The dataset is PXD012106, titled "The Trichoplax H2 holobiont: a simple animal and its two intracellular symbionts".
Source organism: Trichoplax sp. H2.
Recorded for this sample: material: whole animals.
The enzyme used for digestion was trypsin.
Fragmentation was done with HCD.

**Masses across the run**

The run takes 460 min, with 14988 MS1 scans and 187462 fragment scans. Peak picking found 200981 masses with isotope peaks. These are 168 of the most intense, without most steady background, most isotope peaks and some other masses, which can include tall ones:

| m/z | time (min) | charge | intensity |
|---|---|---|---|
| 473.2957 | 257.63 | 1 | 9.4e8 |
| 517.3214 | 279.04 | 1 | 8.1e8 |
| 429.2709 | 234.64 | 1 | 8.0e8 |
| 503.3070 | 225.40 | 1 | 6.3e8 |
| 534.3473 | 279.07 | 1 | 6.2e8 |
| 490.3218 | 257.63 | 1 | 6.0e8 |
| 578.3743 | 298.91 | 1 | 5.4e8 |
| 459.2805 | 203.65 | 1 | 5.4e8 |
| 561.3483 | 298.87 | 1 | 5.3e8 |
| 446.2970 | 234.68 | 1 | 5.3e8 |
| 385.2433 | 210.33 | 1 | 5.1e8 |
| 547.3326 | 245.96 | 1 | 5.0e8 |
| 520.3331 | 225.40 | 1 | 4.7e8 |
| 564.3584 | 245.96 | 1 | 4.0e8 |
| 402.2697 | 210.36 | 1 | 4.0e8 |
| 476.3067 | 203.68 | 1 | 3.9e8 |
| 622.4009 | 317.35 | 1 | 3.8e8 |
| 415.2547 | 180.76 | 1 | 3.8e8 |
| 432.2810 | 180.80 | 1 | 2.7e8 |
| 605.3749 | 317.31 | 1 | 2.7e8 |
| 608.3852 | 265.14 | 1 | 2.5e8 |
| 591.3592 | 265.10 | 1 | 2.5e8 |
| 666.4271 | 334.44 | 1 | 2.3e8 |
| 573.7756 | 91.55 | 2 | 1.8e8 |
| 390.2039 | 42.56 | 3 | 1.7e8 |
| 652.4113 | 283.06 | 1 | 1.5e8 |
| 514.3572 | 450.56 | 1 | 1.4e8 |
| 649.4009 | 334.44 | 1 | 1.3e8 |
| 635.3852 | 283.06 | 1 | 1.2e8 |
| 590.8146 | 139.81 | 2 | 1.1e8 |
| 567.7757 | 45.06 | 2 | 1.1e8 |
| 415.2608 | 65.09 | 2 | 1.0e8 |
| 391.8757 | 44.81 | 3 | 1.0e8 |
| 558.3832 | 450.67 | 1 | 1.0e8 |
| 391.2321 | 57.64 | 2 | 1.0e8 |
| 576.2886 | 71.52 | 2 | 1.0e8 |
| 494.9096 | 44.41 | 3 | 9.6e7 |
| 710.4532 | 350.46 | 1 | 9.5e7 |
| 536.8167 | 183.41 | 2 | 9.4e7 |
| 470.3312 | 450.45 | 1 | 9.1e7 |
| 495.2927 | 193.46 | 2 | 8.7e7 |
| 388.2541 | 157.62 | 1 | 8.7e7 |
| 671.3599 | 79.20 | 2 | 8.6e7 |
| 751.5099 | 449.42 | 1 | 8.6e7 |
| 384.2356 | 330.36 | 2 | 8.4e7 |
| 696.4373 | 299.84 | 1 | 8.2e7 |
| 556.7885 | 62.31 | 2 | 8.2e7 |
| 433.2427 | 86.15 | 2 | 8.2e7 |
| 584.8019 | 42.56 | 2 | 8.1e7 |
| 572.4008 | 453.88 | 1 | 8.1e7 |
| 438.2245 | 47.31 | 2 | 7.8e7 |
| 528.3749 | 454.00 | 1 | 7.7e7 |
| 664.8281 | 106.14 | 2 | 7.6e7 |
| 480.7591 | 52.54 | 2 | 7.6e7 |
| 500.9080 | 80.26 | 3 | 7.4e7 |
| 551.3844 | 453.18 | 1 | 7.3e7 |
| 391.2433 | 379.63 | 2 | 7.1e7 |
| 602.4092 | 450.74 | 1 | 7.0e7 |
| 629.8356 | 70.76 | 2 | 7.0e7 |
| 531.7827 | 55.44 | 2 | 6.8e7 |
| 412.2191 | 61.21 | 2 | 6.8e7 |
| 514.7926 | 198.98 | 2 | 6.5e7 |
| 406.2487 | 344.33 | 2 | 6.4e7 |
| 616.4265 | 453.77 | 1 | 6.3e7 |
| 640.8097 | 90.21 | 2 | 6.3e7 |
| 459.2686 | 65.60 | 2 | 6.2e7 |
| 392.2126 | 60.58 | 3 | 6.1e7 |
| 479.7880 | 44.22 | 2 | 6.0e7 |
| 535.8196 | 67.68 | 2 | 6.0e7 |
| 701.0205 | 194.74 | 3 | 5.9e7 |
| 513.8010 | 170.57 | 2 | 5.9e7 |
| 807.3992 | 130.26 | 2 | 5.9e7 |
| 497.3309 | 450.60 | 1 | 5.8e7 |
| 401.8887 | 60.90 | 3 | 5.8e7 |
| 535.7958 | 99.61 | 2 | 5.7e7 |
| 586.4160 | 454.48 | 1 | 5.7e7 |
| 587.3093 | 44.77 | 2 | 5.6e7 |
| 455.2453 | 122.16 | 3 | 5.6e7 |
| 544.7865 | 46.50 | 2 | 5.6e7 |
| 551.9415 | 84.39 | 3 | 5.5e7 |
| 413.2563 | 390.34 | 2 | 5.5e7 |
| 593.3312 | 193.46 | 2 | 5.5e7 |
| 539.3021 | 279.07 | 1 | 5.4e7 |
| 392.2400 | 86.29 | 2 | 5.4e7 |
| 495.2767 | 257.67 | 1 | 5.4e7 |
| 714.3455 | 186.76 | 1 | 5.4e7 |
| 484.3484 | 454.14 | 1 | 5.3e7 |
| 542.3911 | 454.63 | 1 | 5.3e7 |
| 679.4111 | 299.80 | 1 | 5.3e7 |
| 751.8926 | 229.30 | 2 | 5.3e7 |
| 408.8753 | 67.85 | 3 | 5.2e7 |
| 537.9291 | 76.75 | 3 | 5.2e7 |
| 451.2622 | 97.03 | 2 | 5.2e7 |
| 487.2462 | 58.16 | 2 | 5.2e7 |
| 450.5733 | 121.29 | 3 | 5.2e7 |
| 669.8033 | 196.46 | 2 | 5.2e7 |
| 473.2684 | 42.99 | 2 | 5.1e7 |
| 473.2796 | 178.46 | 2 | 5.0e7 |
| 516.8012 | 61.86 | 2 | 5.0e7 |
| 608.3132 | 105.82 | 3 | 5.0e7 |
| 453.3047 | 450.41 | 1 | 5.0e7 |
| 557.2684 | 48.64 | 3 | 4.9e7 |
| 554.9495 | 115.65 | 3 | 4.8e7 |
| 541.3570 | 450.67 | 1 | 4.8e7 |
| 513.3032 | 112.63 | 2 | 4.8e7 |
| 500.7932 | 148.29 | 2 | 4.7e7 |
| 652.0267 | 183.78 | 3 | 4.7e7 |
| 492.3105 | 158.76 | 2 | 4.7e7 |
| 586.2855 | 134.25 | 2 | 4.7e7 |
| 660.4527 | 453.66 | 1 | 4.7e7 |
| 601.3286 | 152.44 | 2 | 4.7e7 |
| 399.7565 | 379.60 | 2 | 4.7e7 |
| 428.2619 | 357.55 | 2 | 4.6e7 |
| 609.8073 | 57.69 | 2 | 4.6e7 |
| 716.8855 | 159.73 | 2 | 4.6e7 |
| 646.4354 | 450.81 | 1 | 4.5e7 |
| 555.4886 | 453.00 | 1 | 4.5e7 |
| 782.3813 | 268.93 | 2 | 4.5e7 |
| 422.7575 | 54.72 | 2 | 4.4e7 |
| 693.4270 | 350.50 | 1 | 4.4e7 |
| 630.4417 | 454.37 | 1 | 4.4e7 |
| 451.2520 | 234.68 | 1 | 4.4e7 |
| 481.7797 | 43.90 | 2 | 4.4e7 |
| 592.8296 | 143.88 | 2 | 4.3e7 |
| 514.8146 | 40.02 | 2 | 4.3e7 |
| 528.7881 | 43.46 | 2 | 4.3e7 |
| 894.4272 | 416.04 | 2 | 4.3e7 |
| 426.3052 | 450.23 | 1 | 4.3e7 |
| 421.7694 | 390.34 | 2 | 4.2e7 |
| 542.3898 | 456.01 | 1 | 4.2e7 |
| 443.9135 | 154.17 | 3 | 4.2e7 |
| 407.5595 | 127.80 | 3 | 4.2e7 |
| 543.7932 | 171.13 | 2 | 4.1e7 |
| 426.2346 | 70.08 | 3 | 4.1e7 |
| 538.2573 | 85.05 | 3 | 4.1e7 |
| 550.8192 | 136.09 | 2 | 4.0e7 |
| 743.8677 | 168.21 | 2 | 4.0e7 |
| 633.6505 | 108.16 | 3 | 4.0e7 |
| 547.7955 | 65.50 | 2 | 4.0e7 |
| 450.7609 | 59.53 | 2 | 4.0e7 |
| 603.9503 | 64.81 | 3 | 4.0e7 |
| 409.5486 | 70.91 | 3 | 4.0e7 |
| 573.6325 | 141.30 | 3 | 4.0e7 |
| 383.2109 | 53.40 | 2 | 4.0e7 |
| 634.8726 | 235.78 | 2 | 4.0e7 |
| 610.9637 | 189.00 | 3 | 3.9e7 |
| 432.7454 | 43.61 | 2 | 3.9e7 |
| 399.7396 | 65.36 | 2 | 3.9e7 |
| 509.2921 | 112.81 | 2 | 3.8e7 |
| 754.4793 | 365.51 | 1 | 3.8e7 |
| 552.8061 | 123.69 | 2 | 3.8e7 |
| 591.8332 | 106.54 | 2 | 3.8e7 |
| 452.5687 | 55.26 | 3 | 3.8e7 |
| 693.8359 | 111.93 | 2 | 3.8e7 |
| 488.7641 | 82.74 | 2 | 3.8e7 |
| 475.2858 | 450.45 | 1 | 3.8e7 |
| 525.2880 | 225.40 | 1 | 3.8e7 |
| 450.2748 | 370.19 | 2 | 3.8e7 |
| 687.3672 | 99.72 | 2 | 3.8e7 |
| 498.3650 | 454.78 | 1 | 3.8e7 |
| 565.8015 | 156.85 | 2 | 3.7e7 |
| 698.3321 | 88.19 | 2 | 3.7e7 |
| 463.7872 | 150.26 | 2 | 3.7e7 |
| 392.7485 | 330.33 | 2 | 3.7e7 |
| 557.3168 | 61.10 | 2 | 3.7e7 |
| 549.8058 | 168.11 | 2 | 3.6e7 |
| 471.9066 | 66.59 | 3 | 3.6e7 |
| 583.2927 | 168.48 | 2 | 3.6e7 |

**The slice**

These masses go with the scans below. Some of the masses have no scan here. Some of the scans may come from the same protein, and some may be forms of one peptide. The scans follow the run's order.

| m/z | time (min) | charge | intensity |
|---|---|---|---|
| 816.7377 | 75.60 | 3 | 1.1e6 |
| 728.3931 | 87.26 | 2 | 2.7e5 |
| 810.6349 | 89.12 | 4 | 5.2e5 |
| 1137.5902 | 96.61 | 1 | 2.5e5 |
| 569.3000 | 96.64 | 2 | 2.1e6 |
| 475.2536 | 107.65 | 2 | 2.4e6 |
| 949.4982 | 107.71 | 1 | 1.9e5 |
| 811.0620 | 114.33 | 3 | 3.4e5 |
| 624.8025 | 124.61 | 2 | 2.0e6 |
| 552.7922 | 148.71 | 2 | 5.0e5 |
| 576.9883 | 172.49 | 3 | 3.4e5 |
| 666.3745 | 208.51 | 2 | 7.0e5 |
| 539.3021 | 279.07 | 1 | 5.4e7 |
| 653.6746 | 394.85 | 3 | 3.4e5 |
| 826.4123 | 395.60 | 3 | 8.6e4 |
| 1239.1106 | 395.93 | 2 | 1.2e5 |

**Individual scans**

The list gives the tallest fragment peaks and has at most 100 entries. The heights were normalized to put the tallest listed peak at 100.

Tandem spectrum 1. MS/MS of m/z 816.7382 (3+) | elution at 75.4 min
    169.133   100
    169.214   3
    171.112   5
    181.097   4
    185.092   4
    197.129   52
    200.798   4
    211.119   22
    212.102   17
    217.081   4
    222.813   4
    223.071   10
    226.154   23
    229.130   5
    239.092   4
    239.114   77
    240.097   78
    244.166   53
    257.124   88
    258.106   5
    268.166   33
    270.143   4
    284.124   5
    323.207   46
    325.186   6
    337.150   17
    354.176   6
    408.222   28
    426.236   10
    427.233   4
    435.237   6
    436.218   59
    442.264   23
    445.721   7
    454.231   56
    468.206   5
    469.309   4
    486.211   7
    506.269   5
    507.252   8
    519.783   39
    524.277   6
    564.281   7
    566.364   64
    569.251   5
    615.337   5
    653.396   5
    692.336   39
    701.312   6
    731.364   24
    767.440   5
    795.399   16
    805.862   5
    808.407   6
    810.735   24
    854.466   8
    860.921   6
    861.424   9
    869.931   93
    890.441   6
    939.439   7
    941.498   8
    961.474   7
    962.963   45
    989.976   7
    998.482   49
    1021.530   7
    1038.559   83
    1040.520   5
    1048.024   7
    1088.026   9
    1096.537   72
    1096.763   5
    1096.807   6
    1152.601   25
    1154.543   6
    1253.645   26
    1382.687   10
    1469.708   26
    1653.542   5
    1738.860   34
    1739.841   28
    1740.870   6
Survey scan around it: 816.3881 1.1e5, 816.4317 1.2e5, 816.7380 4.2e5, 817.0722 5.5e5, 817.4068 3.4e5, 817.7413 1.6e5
Interpretation: QQPVAGEPTASETNPSSNSPPKPK, probability 0.99
Source protein: VHS domain-containing protein (TRIADDRAFT_63602, B3RMS9, Trichoplax adhaerens)
Fragment ions: 169.13 -> internal-PV-28, 171.11 -> internal-VA, 185.09 -> internal-PS, 197.13 -> internal-PV, 212.10 -> internal-NP, 217.08 -> internal-SE, 226.15 -> y2-18, 229.13 -> a2, 239.11 -> b2-18, 240.10 -> b2-17, 244.17 -> y2, 257.12 -> b2, 258.11 -> internal-AGE, 268.17 -> internal-PVA, 270.14 -> internal-PTA, 284.12 -> internal-GEP, 323.21 -> internal-PPK, 325.19 -> internal-QPV, 337.15 -> b3-17, 354.18 -> b3, 435.24 -> b4-18, 436.22 -> b4-17, 454.23 -> internal-PVAGE, 469.31 -> y4, 506.27 -> b5-18, 507.25 -> b5-17, 519.78 -> y10(2+), 524.28 -> b5, 564.28 -> b6-17, 566.36 -> y5, 653.40 -> y6, 692.34 -> b7-18, 731.36 -> y22(3+), 767.44 -> y7, 810.74 -> p-18(3+), 854.47 -> y8, 860.92 -> y17-18(2+), 861.42 -> y17-17(2+), 869.93 -> y17(2+), 890.44 -> b9-18, 941.50 -> y9, 961.47 -> b10-18, 962.96 -> y19(2+), 989.98 -> y20-17(2+), 998.48 -> y20(2+), 1021.53 -> y10-17, 1038.56 -> y10, 1048.02 -> y21(2+), 1088.03 -> y22-17(2+), 1096.54 -> y22(2+), 1152.60 -> y11, 1253.65 -> y12, 1382.69 -> y13, 1469.71 -> y14, 1738.86 -> y17

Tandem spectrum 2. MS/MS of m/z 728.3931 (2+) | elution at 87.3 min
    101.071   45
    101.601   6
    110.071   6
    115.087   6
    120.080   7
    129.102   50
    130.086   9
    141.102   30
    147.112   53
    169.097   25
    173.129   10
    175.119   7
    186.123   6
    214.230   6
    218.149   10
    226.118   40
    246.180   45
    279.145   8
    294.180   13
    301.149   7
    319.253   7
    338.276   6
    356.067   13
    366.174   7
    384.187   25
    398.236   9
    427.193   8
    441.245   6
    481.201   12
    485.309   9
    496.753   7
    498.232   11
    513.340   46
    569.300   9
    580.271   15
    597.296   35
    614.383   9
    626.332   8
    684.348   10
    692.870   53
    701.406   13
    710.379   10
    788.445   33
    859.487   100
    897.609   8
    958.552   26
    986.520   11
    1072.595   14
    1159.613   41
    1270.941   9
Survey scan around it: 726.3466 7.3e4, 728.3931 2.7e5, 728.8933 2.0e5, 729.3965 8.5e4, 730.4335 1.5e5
Interpretation: APQSNVASSTPAVVK, probability 0.99
Source protein: Myb-like domain-containing protein (TRIADDRAFT_55043, B3RQM6, Trichoplax adhaerens)
Fragment ions: 101.07 -> imm(Q), 129.10 -> y1-18, 130.09 -> y1-17, 141.10 -> a2, 147.11 -> y1, 169.10 -> b2, 226.12 -> internal-PQ, 246.18 -> y2, 279.15 -> b3-18, 301.15 -> internal-SNV, 366.17 -> b4-18, 384.19 -> b4, 427.19 -> internal-PQSN, 481.20 -> b5-17, 498.23 -> b5, 513.34 -> y5, 569.30 -> a6, 580.27 -> b6-17, 597.30 -> b6, 614.38 -> y6, 692.87 -> y14(2+), 701.41 -> y7, 788.45 -> y8, 859.49 -> y9, 958.55 -> y10, 1072.60 -> y11, 1159.61 -> y12

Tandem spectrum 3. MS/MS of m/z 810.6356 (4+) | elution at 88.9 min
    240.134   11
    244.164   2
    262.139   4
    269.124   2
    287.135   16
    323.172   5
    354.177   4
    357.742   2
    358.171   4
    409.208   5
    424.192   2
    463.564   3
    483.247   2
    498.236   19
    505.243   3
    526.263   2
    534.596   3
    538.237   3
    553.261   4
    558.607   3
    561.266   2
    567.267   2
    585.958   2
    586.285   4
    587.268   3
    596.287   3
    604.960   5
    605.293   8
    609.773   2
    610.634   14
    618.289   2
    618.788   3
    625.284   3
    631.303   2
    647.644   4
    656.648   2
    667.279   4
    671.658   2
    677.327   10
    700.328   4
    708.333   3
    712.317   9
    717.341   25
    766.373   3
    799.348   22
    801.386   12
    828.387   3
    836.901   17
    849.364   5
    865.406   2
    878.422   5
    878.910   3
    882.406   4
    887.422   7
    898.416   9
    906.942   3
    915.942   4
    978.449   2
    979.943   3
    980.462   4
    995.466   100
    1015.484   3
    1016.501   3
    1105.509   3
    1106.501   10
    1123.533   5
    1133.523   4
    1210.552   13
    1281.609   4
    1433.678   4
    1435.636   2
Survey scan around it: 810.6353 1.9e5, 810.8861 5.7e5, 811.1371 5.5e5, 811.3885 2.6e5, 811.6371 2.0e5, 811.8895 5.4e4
Interpretation: ATHNNESKPAANPTPAATGQASQPVSSSEFDK, probability 0.99
Source protein: VHS domain-containing protein (TRIADDRAFT_63602, B3RMS9, Trichoplax adhaerens)
Fragment ions: 240.13 -> internal-PAA, 262.14 -> y2, 269.12 -> internal-TGQ-18, 287.14 -> internal-TGQ, 354.18 -> internal-PAAN, 358.17 -> internal-ATGQ, 409.21 -> y3, 424.19 -> b4, 498.24 -> y9(2+), 526.26 -> internal-PAATGQ, 534.60 -> b16(3+), 538.24 -> b5, 553.26 -> y10-18(2+), 561.27 -> b11(2+), 587.27 -> internal-PVSSSE, 609.77 -> b12-17(2+), 618.29 -> b12(2+), 618.79 -> b12(2+) 13C, 625.28 -> y5, 667.28 -> b6, 677.33 -> b21(3+), 708.33 -> b14-18(2+), 712.32 -> y6, 717.34 -> b14(2+), 799.35 -> y7, 801.39 -> b16(2+), 828.39 -> b17-17(2+), 836.90 -> b17(2+), 878.42 -> b18-18(2+), 878.91 -> b18-17(2+), 882.41 -> b8, 887.42 -> b18(2+), 898.42 -> y8, 906.94 -> b19-18(2+), 915.94 -> b19(2+), 978.45 -> y9-17, 995.47 -> y9, 1015.48 -> b21(2+), 1105.51 -> y10-18, 1106.50 -> y10-17, 1123.53 -> y10, 1210.55 -> y11, 1281.61 -> y12, 1433.68 -> b14

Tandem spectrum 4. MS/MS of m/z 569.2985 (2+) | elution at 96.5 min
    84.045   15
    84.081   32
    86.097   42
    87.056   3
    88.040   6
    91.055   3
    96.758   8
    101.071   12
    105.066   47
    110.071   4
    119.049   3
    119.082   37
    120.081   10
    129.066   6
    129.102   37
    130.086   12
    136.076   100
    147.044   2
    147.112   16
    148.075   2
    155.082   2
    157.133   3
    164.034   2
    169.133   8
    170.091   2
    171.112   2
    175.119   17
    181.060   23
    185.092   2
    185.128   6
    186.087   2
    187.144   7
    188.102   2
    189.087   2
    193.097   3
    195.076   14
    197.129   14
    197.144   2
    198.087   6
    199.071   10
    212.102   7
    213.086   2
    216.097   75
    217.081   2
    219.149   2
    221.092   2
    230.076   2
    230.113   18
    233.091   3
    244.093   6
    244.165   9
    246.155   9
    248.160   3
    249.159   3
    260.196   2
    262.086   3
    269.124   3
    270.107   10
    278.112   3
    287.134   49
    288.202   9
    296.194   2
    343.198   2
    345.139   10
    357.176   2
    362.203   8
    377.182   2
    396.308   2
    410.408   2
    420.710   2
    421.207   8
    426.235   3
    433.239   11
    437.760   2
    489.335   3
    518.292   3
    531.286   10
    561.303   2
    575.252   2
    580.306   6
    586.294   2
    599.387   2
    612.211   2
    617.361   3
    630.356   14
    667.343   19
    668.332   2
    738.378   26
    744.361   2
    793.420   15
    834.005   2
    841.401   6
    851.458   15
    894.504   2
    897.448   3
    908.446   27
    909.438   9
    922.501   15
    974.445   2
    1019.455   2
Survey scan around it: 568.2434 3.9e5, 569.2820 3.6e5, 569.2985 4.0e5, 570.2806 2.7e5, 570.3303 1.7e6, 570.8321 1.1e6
Interpretation: SQALASFANTK, probability 0.99
Source protein: VHS domain-containing protein (TRIADDRAFT_63602, B3RMS9, Trichoplax adhaerens)
Fragment ions: 84.05 -> imm(Q-17), 84.08 -> imm(K-17), 86.10 -> imm(L/I), 87.06 -> imm(N), 101.07 -> imm(Q), 120.08 -> imm(F), 129.10 -> y1-18, 130.09 -> y1-17, 147.11 -> y1, 188.10 -> a2, 198.09 -> b2-18, 199.07 -> b2-17, 216.10 -> b2, 248.16 -> y2, 269.12 -> b3-18, 270.11 -> b3-17, 287.13 -> b3, 343.20 -> internal-ALAS, 362.20 -> y3, 377.18 -> internal-ASFA, 426.24 -> y8(2+), 433.24 -> y4, 580.31 -> y5, 667.34 -> y6, 738.38 -> y7, 851.46 -> y8, 922.50 -> y9, 974.45 -> b10-17
Probably co-isolated: TQDYVNEIR, charge 2, m/z 569.28; its peaks: 175.12 -> y1, 230.11 -> b2, 288.20 -> y2, 345.14 -> b3, 531.29 -> y4, 630.36 -> y5, 793.42 -> y6, 908.45 -> y7

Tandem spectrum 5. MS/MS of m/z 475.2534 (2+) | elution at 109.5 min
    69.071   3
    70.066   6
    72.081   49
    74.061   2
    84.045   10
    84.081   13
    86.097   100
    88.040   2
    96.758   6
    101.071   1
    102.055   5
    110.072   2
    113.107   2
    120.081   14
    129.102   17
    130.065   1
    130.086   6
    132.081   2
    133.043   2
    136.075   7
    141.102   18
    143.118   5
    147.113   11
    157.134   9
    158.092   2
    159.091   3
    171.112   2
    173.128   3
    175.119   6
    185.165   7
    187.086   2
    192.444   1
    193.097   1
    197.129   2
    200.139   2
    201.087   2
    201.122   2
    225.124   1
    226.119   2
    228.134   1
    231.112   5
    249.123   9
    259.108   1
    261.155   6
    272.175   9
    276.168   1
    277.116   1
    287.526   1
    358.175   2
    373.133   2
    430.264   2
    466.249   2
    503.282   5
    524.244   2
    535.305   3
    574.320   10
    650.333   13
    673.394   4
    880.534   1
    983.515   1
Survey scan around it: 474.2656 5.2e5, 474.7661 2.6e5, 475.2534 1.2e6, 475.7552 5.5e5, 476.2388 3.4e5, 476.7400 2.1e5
Interpretation: EFVAELNK, probability 0.98
Source protein: VHS domain-containing protein (TRIADDRAFT_63602, B3RMS9, Trichoplax adhaerens)
Fragment ions: 72.08 -> imm(V), 84.05 -> imm(E-18), 84.08 -> imm(K-17), 86.10 -> imm(L/I), 102.06 -> a1, 120.08 -> imm(F), 129.10 -> y1-18, 130.09 -> y1-17, 143.12 -> internal-VA-28, 147.11 -> y1, 171.11 -> internal-VA, 200.14 -> internal-LN-28, 201.09 -> internal-AE, 228.13 -> internal-LN, 249.12 -> a2, 259.11 -> b2-18, 261.16 -> y2, 277.12 -> b2, 358.18 -> b3-18, 466.25 -> p-18(2+), 503.28 -> y4, 574.32 -> y5, 673.39 -> y6

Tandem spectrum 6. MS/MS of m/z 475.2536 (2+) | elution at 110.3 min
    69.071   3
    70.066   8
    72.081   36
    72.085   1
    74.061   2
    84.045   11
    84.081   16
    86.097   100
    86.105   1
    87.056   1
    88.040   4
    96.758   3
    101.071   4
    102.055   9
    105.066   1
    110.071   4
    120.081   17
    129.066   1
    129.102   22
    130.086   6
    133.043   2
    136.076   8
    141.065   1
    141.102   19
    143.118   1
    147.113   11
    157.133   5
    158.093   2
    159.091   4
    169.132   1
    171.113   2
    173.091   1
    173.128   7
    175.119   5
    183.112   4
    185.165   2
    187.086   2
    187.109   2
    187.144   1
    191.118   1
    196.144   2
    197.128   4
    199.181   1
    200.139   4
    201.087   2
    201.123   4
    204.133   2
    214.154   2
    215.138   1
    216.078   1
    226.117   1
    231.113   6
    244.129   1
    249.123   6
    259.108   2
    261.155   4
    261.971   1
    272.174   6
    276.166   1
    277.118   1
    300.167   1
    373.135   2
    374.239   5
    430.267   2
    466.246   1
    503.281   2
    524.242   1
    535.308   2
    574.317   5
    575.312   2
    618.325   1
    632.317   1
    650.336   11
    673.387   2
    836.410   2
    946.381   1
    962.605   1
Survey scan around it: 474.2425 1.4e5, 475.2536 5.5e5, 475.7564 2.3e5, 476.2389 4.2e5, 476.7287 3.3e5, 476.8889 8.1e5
Same precursor as scan 5. Recurring here: that scan's b2, y1, y2, y4, y5 and y6.
Interpretation: EFVAELNK, probability 0.99
Source protein: VHS domain-containing protein (TRIADDRAFT_63602, B3RMS9, Trichoplax adhaerens)
Fragment ions: 72.08 -> imm(V), 84.05 -> imm(E-18), 84.08 -> imm(K-17), 86.10 -> imm(L/I), 87.06 -> imm(N), 102.06 -> a1, 120.08 -> imm(F), 129.10 -> y1-18, 130.09 -> y1-17, 143.12 -> internal-VA-28, 147.11 -> y1, 171.11 -> internal-VA, 173.09 -> internal-AE-28, 201.09 -> internal-AE, 244.13 -> y2-17, 249.12 -> a2, 259.11 -> b2-18, 261.16 -> y2, 277.12 -> b2, 374.24 -> y3, 466.25 -> p-18(2+), 503.28 -> y4, 574.32 -> y5, 673.39 -> y6

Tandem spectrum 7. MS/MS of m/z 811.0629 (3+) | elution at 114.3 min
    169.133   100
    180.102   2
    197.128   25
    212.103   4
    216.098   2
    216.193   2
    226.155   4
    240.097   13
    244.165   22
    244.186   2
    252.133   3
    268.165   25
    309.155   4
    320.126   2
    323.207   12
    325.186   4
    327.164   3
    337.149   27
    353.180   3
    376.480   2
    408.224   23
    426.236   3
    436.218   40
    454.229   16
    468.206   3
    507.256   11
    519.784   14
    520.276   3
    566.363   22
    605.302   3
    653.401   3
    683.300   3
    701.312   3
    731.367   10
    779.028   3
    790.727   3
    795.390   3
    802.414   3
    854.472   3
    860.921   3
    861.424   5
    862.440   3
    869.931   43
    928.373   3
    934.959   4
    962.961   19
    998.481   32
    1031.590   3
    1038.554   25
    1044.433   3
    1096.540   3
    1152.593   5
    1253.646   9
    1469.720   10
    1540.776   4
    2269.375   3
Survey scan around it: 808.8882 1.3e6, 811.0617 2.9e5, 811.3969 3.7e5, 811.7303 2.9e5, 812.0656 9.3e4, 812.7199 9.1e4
Against scan 1, this peptide measures about 17.03 Da lighter. The peaks in common include scan 1's y11, y12, y14, y17(2+), y19(2+), y20(2+), y22(2+) and y22(3+). Shifted by that mass: that scan's b2 to 240.10, b3 to 337.15, b5 to 507.26.
Interpretation: (pyro)-QQPVAGEPTASETNPSSNSPPKPK, probability 0.99
Source protein: VHS domain-containing protein (TRIADDRAFT_63602, B3RMS9, Trichoplax adhaerens)
Fragment ions: 169.13 -> internal-PV-28, 197.13 -> internal-PV, 212.10 -> a2, 216.10 -> internal-TN, 226.16 -> y2-18, 240.10 -> b2, 244.17 -> y2, 268.17 -> internal-PVA, 309.16 -> a3, 320.13 -> b3-17, 323.21 -> internal-PPK, 325.19 -> internal-QPV, 337.15 -> b3, 408.22 -> a4, 436.22 -> b4, 454.23 -> internal-PVAGE, 507.26 -> b5, 519.78 -> y10(2+), 566.36 -> y5, 653.40 -> y6, 731.37 -> y22(3+), 854.47 -> y8, 860.92 -> y17-18(2+), 861.42 -> y17-17(2+), 869.93 -> y17(2+), 962.96 -> y19(2+), 998.48 -> y20(2+), 1038.55 -> y10, 1096.54 -> y22(2+), 1152.59 -> y11, 1253.65 -> y12, 1469.72 -> y14

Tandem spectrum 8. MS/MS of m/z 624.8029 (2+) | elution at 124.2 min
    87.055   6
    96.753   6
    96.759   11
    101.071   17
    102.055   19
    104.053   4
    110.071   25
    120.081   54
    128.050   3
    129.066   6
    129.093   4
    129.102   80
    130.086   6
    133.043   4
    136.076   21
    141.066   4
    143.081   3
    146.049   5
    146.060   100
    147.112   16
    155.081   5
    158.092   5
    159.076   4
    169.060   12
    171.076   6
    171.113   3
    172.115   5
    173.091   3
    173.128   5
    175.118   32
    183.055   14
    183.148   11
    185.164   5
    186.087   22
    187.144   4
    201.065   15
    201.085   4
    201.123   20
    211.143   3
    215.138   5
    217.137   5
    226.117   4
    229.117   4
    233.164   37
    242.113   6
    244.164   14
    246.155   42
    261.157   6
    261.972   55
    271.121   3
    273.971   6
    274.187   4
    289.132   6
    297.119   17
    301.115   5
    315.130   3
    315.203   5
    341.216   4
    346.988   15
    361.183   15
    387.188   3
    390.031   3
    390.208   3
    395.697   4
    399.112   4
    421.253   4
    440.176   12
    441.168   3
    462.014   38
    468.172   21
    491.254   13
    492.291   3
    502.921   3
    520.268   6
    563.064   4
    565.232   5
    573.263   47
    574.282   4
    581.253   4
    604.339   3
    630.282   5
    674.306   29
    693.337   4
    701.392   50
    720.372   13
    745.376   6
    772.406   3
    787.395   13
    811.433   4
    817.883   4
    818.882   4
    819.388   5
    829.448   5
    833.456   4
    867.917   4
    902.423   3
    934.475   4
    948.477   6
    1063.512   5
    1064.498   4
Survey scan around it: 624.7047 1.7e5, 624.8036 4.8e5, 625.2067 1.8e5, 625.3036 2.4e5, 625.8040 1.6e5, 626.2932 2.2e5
Interpretation: ANDDLNNAFVR, probability 0.90
Source protein: VHS domain-containing protein (TRIADDRAFT_63602, B3RMS9, Trichoplax adhaerens)
Fragment ions: 87.06 -> imm(N), 120.08 -> imm(F), 158.09 -> a2, 169.06 -> b2-17, 175.12 -> y1, 186.09 -> b2, 274.19 -> y2, 301.12 -> b3, 399.11 -> b4-17, 421.25 -> y3, 492.29 -> y4, 720.37 -> y6, 833.46 -> y7, 948.48 -> y8, 1063.51 -> y9

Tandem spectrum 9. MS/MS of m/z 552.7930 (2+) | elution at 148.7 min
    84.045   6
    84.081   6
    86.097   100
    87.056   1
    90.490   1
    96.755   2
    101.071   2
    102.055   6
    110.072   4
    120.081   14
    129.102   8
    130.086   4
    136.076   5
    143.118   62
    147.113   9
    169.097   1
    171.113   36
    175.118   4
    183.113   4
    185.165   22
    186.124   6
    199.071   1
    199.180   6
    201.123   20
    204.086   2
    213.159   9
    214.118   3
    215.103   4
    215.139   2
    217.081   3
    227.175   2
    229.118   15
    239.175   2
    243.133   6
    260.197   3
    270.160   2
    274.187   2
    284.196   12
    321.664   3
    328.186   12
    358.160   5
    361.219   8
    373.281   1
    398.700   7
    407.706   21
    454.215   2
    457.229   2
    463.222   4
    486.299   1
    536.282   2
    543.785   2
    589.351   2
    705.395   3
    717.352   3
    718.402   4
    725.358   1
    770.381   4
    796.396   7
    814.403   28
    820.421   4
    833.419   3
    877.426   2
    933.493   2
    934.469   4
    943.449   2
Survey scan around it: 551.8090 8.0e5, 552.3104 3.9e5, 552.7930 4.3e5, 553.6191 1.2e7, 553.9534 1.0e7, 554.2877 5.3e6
Interpretation: GLTDESEILK, probability 0.99
Source protein: HID1 domain-containing protein (TRIADDRAFT_21464, B3RQA8, Trichoplax adhaerens)
Fragment ions: 84.05 -> imm(E-18), 84.08 -> imm(K-17), 86.10 -> imm(L/I), 102.06 -> imm(E), 129.10 -> y1-18, 130.09 -> y1-17, 143.12 -> a2, 147.11 -> y1, 171.11 -> b2, 199.07 -> internal-TD-18, 199.18 -> internal-IL-28, 215.14 -> internal-LT, 217.08 -> internal-TD, 227.18 -> internal-IL, 243.13 -> internal-EI, 260.20 -> y2, 373.28 -> y3, 543.79 -> p-18(2+), 589.35 -> y5, 718.40 -> y6, 833.42 -> y7, 934.47 -> y8

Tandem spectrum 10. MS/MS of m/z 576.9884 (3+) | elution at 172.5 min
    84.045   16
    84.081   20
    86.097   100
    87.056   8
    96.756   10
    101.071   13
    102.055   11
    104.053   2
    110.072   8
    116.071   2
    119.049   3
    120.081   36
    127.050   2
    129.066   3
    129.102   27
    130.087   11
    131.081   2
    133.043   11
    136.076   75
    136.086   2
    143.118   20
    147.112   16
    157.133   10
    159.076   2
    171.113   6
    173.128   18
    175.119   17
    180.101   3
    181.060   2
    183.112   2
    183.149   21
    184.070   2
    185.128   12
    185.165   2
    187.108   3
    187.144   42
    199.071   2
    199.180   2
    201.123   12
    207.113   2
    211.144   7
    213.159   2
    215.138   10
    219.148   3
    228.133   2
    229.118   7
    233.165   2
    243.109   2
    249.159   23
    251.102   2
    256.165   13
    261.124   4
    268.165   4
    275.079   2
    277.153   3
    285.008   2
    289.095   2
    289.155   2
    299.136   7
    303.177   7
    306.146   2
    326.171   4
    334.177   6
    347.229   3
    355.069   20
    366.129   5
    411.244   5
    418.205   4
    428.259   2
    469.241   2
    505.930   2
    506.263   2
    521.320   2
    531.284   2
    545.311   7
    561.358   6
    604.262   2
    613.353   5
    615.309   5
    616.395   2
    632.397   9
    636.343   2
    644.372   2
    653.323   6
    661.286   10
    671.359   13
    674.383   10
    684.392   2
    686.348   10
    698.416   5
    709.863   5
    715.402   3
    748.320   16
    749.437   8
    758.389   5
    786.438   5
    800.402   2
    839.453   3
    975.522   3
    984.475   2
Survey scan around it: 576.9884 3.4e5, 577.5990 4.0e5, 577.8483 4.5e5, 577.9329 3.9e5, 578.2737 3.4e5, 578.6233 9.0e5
Interpretation: TLRDEAPSNLATLSIK, probability 0.99
Source protein: HID1 domain-containing protein (TRIADDRAFT_21464, B3RQA8, Trichoplax adhaerens)
Fragment ions: 84.05 -> imm(E-18), 84.08 -> imm(K-17), 86.10 -> imm(L/I), 87.06 -> imm(N), 102.06 -> imm(E), 129.10 -> y1-18, 130.09 -> y1-17, 147.11 -> y1, 187.14 -> a2, 215.14 -> b2, 299.14 -> internal-PSN, 347.23 -> y3, 469.24 -> b4-17, 561.36 -> y5, 615.31 -> b5, 632.40 -> y6, 686.35 -> b6, 984.48 -> b9
Probably co-isolated: GIYYLGC(cam)GVSGGEDGAR, charge 3, m/z 577.60; its peaks: 171.11 -> b2, 175.12 -> y1, 303.18 -> y3, 334.18 -> b3, 418.21 -> y4, 661.29 -> y7, 748.32 -> y8

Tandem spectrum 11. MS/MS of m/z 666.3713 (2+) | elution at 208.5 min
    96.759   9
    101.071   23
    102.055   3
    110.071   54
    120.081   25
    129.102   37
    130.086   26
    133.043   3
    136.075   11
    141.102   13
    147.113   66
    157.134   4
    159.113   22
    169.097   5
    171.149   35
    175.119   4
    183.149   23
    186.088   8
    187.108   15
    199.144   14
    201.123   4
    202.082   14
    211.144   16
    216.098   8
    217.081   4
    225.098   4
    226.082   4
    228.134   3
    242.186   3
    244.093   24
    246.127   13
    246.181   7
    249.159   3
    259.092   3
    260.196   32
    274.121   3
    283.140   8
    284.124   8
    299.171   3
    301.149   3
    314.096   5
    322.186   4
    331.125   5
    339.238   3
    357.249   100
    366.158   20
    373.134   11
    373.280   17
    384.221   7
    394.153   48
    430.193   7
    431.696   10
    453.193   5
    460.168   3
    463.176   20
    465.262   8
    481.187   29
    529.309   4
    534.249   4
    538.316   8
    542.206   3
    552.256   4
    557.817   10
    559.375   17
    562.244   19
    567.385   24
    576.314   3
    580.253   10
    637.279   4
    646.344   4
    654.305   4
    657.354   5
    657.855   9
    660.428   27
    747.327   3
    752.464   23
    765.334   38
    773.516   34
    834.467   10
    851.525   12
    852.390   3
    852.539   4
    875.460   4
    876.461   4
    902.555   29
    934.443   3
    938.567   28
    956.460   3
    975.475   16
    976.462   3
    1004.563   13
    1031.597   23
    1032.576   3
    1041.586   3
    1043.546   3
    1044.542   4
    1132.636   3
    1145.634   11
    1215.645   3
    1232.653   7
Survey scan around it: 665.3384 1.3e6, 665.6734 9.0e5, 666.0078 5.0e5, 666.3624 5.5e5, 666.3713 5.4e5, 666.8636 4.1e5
Interpretation: VSNEELTSVLLK, probability 0.99
Source protein: VHS domain-containing protein (TRIADDRAFT_63602, B3RMS9, Trichoplax adhaerens)
Fragment ions: 102.06 -> imm(E), 129.10 -> y1-18, 130.09 -> y1-17, 147.11 -> y1, 159.11 -> a2, 169.10 -> b2-18, 187.11 -> b2, 242.19 -> y2-18, 260.20 -> y2, 283.14 -> b3-18, 284.12 -> b3-17, 301.15 -> b3, 331.13 -> internal-SNE, 373.13 -> internal-NEE, 373.28 -> y3, 430.19 -> b4, 460.17 -> internal-SNEE, 542.21 -> b5-17, 559.38 -> y5, 654.31 -> b6-18, 657.86 -> p-17(2+), 660.43 -> y6, 773.52 -> y7, 902.56 -> y8, 1031.60 -> y9, 1145.63 -> y10, 1215.65 -> y11-17

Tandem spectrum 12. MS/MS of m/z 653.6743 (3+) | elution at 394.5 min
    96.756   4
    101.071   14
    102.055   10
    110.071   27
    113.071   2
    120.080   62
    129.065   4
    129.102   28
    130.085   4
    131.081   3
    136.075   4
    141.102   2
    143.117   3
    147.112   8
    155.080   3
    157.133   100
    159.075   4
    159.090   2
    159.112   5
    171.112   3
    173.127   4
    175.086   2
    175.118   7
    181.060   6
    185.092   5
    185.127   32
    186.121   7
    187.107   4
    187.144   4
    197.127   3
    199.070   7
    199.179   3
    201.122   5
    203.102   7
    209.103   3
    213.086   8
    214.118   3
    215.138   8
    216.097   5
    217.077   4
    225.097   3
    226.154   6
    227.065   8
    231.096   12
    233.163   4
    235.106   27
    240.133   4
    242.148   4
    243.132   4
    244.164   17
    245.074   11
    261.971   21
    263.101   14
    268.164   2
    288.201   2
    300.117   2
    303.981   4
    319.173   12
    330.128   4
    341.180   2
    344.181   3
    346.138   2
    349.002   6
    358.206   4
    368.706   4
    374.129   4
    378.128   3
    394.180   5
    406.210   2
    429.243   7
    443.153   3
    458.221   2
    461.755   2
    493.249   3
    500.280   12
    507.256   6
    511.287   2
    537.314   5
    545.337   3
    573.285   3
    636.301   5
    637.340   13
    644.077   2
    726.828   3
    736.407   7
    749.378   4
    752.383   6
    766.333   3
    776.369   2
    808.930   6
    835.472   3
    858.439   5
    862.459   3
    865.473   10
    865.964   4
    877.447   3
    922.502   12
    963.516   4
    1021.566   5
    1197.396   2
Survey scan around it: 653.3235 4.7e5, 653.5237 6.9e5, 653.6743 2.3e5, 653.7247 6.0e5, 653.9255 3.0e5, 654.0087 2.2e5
Interpretation: ASQQIMHSLTLLETC(cam)VK, probability 0.90
Source protein: VHS domain-containing protein (TRIADDRAFT_63602, B3RMS9, Trichoplax adhaerens)
Fragment ions: 101.07 -> imm(Q), 102.06 -> imm(E), 110.07 -> imm(H), 129.10 -> y1-18, 130.09 -> y1-17, 131.08 -> a2, 147.11 -> y1, 159.08 -> b2, 406.21 -> y3, 507.26 -> y4, 636.30 -> y5, 749.38 -> y6, 862.46 -> y7, 963.52 -> y8
Probably co-isolated: ALEDFDPDSSHELSLQKDDVVSVVHAANPK, charge 5, m/z 653.32; its peaks: 185.13 -> b2, 244.16 -> y2, 358.21 -> y3, 429.24 -> y4, 500.28 -> y5, 637.34 -> y6, 736.41 -> y7, 835.47 -> y8, 922.50 -> y9

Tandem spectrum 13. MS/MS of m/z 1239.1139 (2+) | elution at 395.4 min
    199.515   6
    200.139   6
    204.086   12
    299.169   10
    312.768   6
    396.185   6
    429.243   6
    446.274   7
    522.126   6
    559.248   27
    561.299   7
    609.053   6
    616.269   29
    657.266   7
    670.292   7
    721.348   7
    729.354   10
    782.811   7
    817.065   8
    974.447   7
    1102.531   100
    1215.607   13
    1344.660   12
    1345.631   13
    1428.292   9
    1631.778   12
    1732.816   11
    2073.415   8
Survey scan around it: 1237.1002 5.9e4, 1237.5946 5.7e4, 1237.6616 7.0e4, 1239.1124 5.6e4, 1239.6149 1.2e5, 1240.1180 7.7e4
Interpretation: QVANYGLTTNAEIPSELDDWLK, probability 0.90
Source protein: VHS domain-containing protein (TRIADDRAFT_63602, B3RMS9, Trichoplax adhaerens)
Fragment ions: 200.14 -> a2, 299.17 -> b3, 396.19 -> b4-17, 429.24 -> y3-17, 446.27 -> y3, 559.25 -> b5-17, 561.30 -> y4, 616.27 -> b6-17, 657.27 -> internal-PSELDD, 729.35 -> b7-17, 1102.53 -> y9, 1215.61 -> y10, 1344.66 -> y11

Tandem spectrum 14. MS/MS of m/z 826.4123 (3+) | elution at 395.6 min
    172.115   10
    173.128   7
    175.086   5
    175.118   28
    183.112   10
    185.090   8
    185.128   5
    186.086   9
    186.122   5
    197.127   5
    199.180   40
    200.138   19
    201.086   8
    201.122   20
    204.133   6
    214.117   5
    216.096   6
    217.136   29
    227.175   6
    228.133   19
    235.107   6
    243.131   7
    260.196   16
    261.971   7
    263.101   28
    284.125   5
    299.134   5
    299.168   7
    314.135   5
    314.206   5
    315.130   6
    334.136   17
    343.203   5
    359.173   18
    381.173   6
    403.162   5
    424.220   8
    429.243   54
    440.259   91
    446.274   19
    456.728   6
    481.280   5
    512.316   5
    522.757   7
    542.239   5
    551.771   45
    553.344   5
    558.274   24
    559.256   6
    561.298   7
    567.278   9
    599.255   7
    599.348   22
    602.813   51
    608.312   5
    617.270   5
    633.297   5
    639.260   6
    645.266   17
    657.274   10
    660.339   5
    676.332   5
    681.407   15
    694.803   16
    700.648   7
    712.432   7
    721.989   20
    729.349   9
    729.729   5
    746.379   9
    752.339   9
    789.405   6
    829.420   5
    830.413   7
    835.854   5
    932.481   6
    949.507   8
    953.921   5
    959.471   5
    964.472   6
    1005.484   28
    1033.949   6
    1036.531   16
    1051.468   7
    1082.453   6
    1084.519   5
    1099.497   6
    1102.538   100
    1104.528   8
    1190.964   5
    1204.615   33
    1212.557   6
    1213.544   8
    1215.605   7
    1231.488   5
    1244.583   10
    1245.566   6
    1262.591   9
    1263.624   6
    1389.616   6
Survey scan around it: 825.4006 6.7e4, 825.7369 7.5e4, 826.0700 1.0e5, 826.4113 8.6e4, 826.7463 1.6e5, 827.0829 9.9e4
The same neutral mass as scan 13, in a different charge state and at about the same time. Recurring here: scan 13's b3, y3, y4, y9 and y10.
Interpretation: QVANYGLTTNAEIPSELDDWLK, probability 0.99
Source protein: VHS domain-containing protein (TRIADDRAFT_63602, B3RMS9, Trichoplax adhaerens)
Fragment ions: 200.14 -> a2, 228.13 -> b2, 260.20 -> y2, 299.17 -> b3, 314.14 -> internal-PSE, 315.13 -> internal-NAE, 429.24 -> y3-17, 446.27 -> y3, 542.24 -> internal-PSELD, 551.77 -> y9(2+), 559.26 -> b5-17, 561.30 -> y4, 608.31 -> y10(2+), 633.30 -> b6, 676.33 -> y5, 729.35 -> b7-17, 746.38 -> b7, 789.41 -> y6, 829.42 -> b8-18, 830.41 -> b8-17, 1005.48 -> y8, 1084.52 -> y9-18, 1102.54 -> y9, 1215.61 -> y10, 1244.58 -> b12-18, 1245.57 -> b12-17, 1262.59 -> b12

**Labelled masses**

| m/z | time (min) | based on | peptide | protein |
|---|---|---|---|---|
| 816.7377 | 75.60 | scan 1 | QQPVAGEPTASETNPSSNSPPKPK | VHS domain-containing protein (B3RMS9) |
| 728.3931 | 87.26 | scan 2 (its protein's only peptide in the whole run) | APQSNVASSTPAVVK | Myb-like domain-containing protein (B3RQM6) (rests on one peptide) |
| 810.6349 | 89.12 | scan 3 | ATHNNESKPAANPTPAATGQASQPVSSSEFDK | VHS domain-containing protein (B3RMS9) |
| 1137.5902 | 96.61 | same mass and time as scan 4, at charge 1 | SQALASFANTK | VHS domain-containing protein (B3RMS9) |
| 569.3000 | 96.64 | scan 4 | SQALASFANTK | VHS domain-containing protein (B3RMS9) |
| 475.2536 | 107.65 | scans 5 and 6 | EFVAELNK | VHS domain-containing protein (B3RMS9) |
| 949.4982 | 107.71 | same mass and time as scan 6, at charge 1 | EFVAELNK | VHS domain-containing protein (B3RMS9) |
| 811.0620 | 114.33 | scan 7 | (pyro)-QQPVAGEPTASETNPSSNSPPKPK | VHS domain-containing protein (B3RMS9) |
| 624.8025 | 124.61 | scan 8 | ANDDLNNAFVR | VHS domain-containing protein (B3RMS9) |
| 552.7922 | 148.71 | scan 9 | GLTDESEILK | HID1 domain-containing protein (B3RQA8) |
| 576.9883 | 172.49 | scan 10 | TLRDEAPSNLATLSIK | HID1 domain-containing protein (B3RQA8) |
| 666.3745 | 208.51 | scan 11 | VSNEELTSVLLK | VHS domain-containing protein (B3RMS9) |
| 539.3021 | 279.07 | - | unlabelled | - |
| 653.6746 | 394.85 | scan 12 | ASQQIMHSLTLLETC(cam)VK | VHS domain-containing protein (B3RMS9) |
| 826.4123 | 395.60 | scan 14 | QVANYGLTTNAEIPSELDDWLK | VHS domain-containing protein (B3RMS9) |
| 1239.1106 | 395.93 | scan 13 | QVANYGLTTNAEIPSELDDWLK | VHS domain-containing protein (B3RMS9) |

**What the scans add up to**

- Scans 1, 3, 4, 5, 6, 7, 8, 11, 12, 13 and 14: 8 peptides of VHS domain-containing protein (TRIADDRAFT_63602, B3RMS9, Trichoplax adhaerens). These scans cover residues 65-81, 95-102, 287-309, 453-463, 503-556 and 567-590 of its 605 residues.
- Scans 9 and 10: 2 peptides of HID1 domain-containing protein (TRIADDRAFT_21464, B3RQA8, Trichoplax adhaerens). These scans cover residues 57-72 and 686-695 of its 759 residues.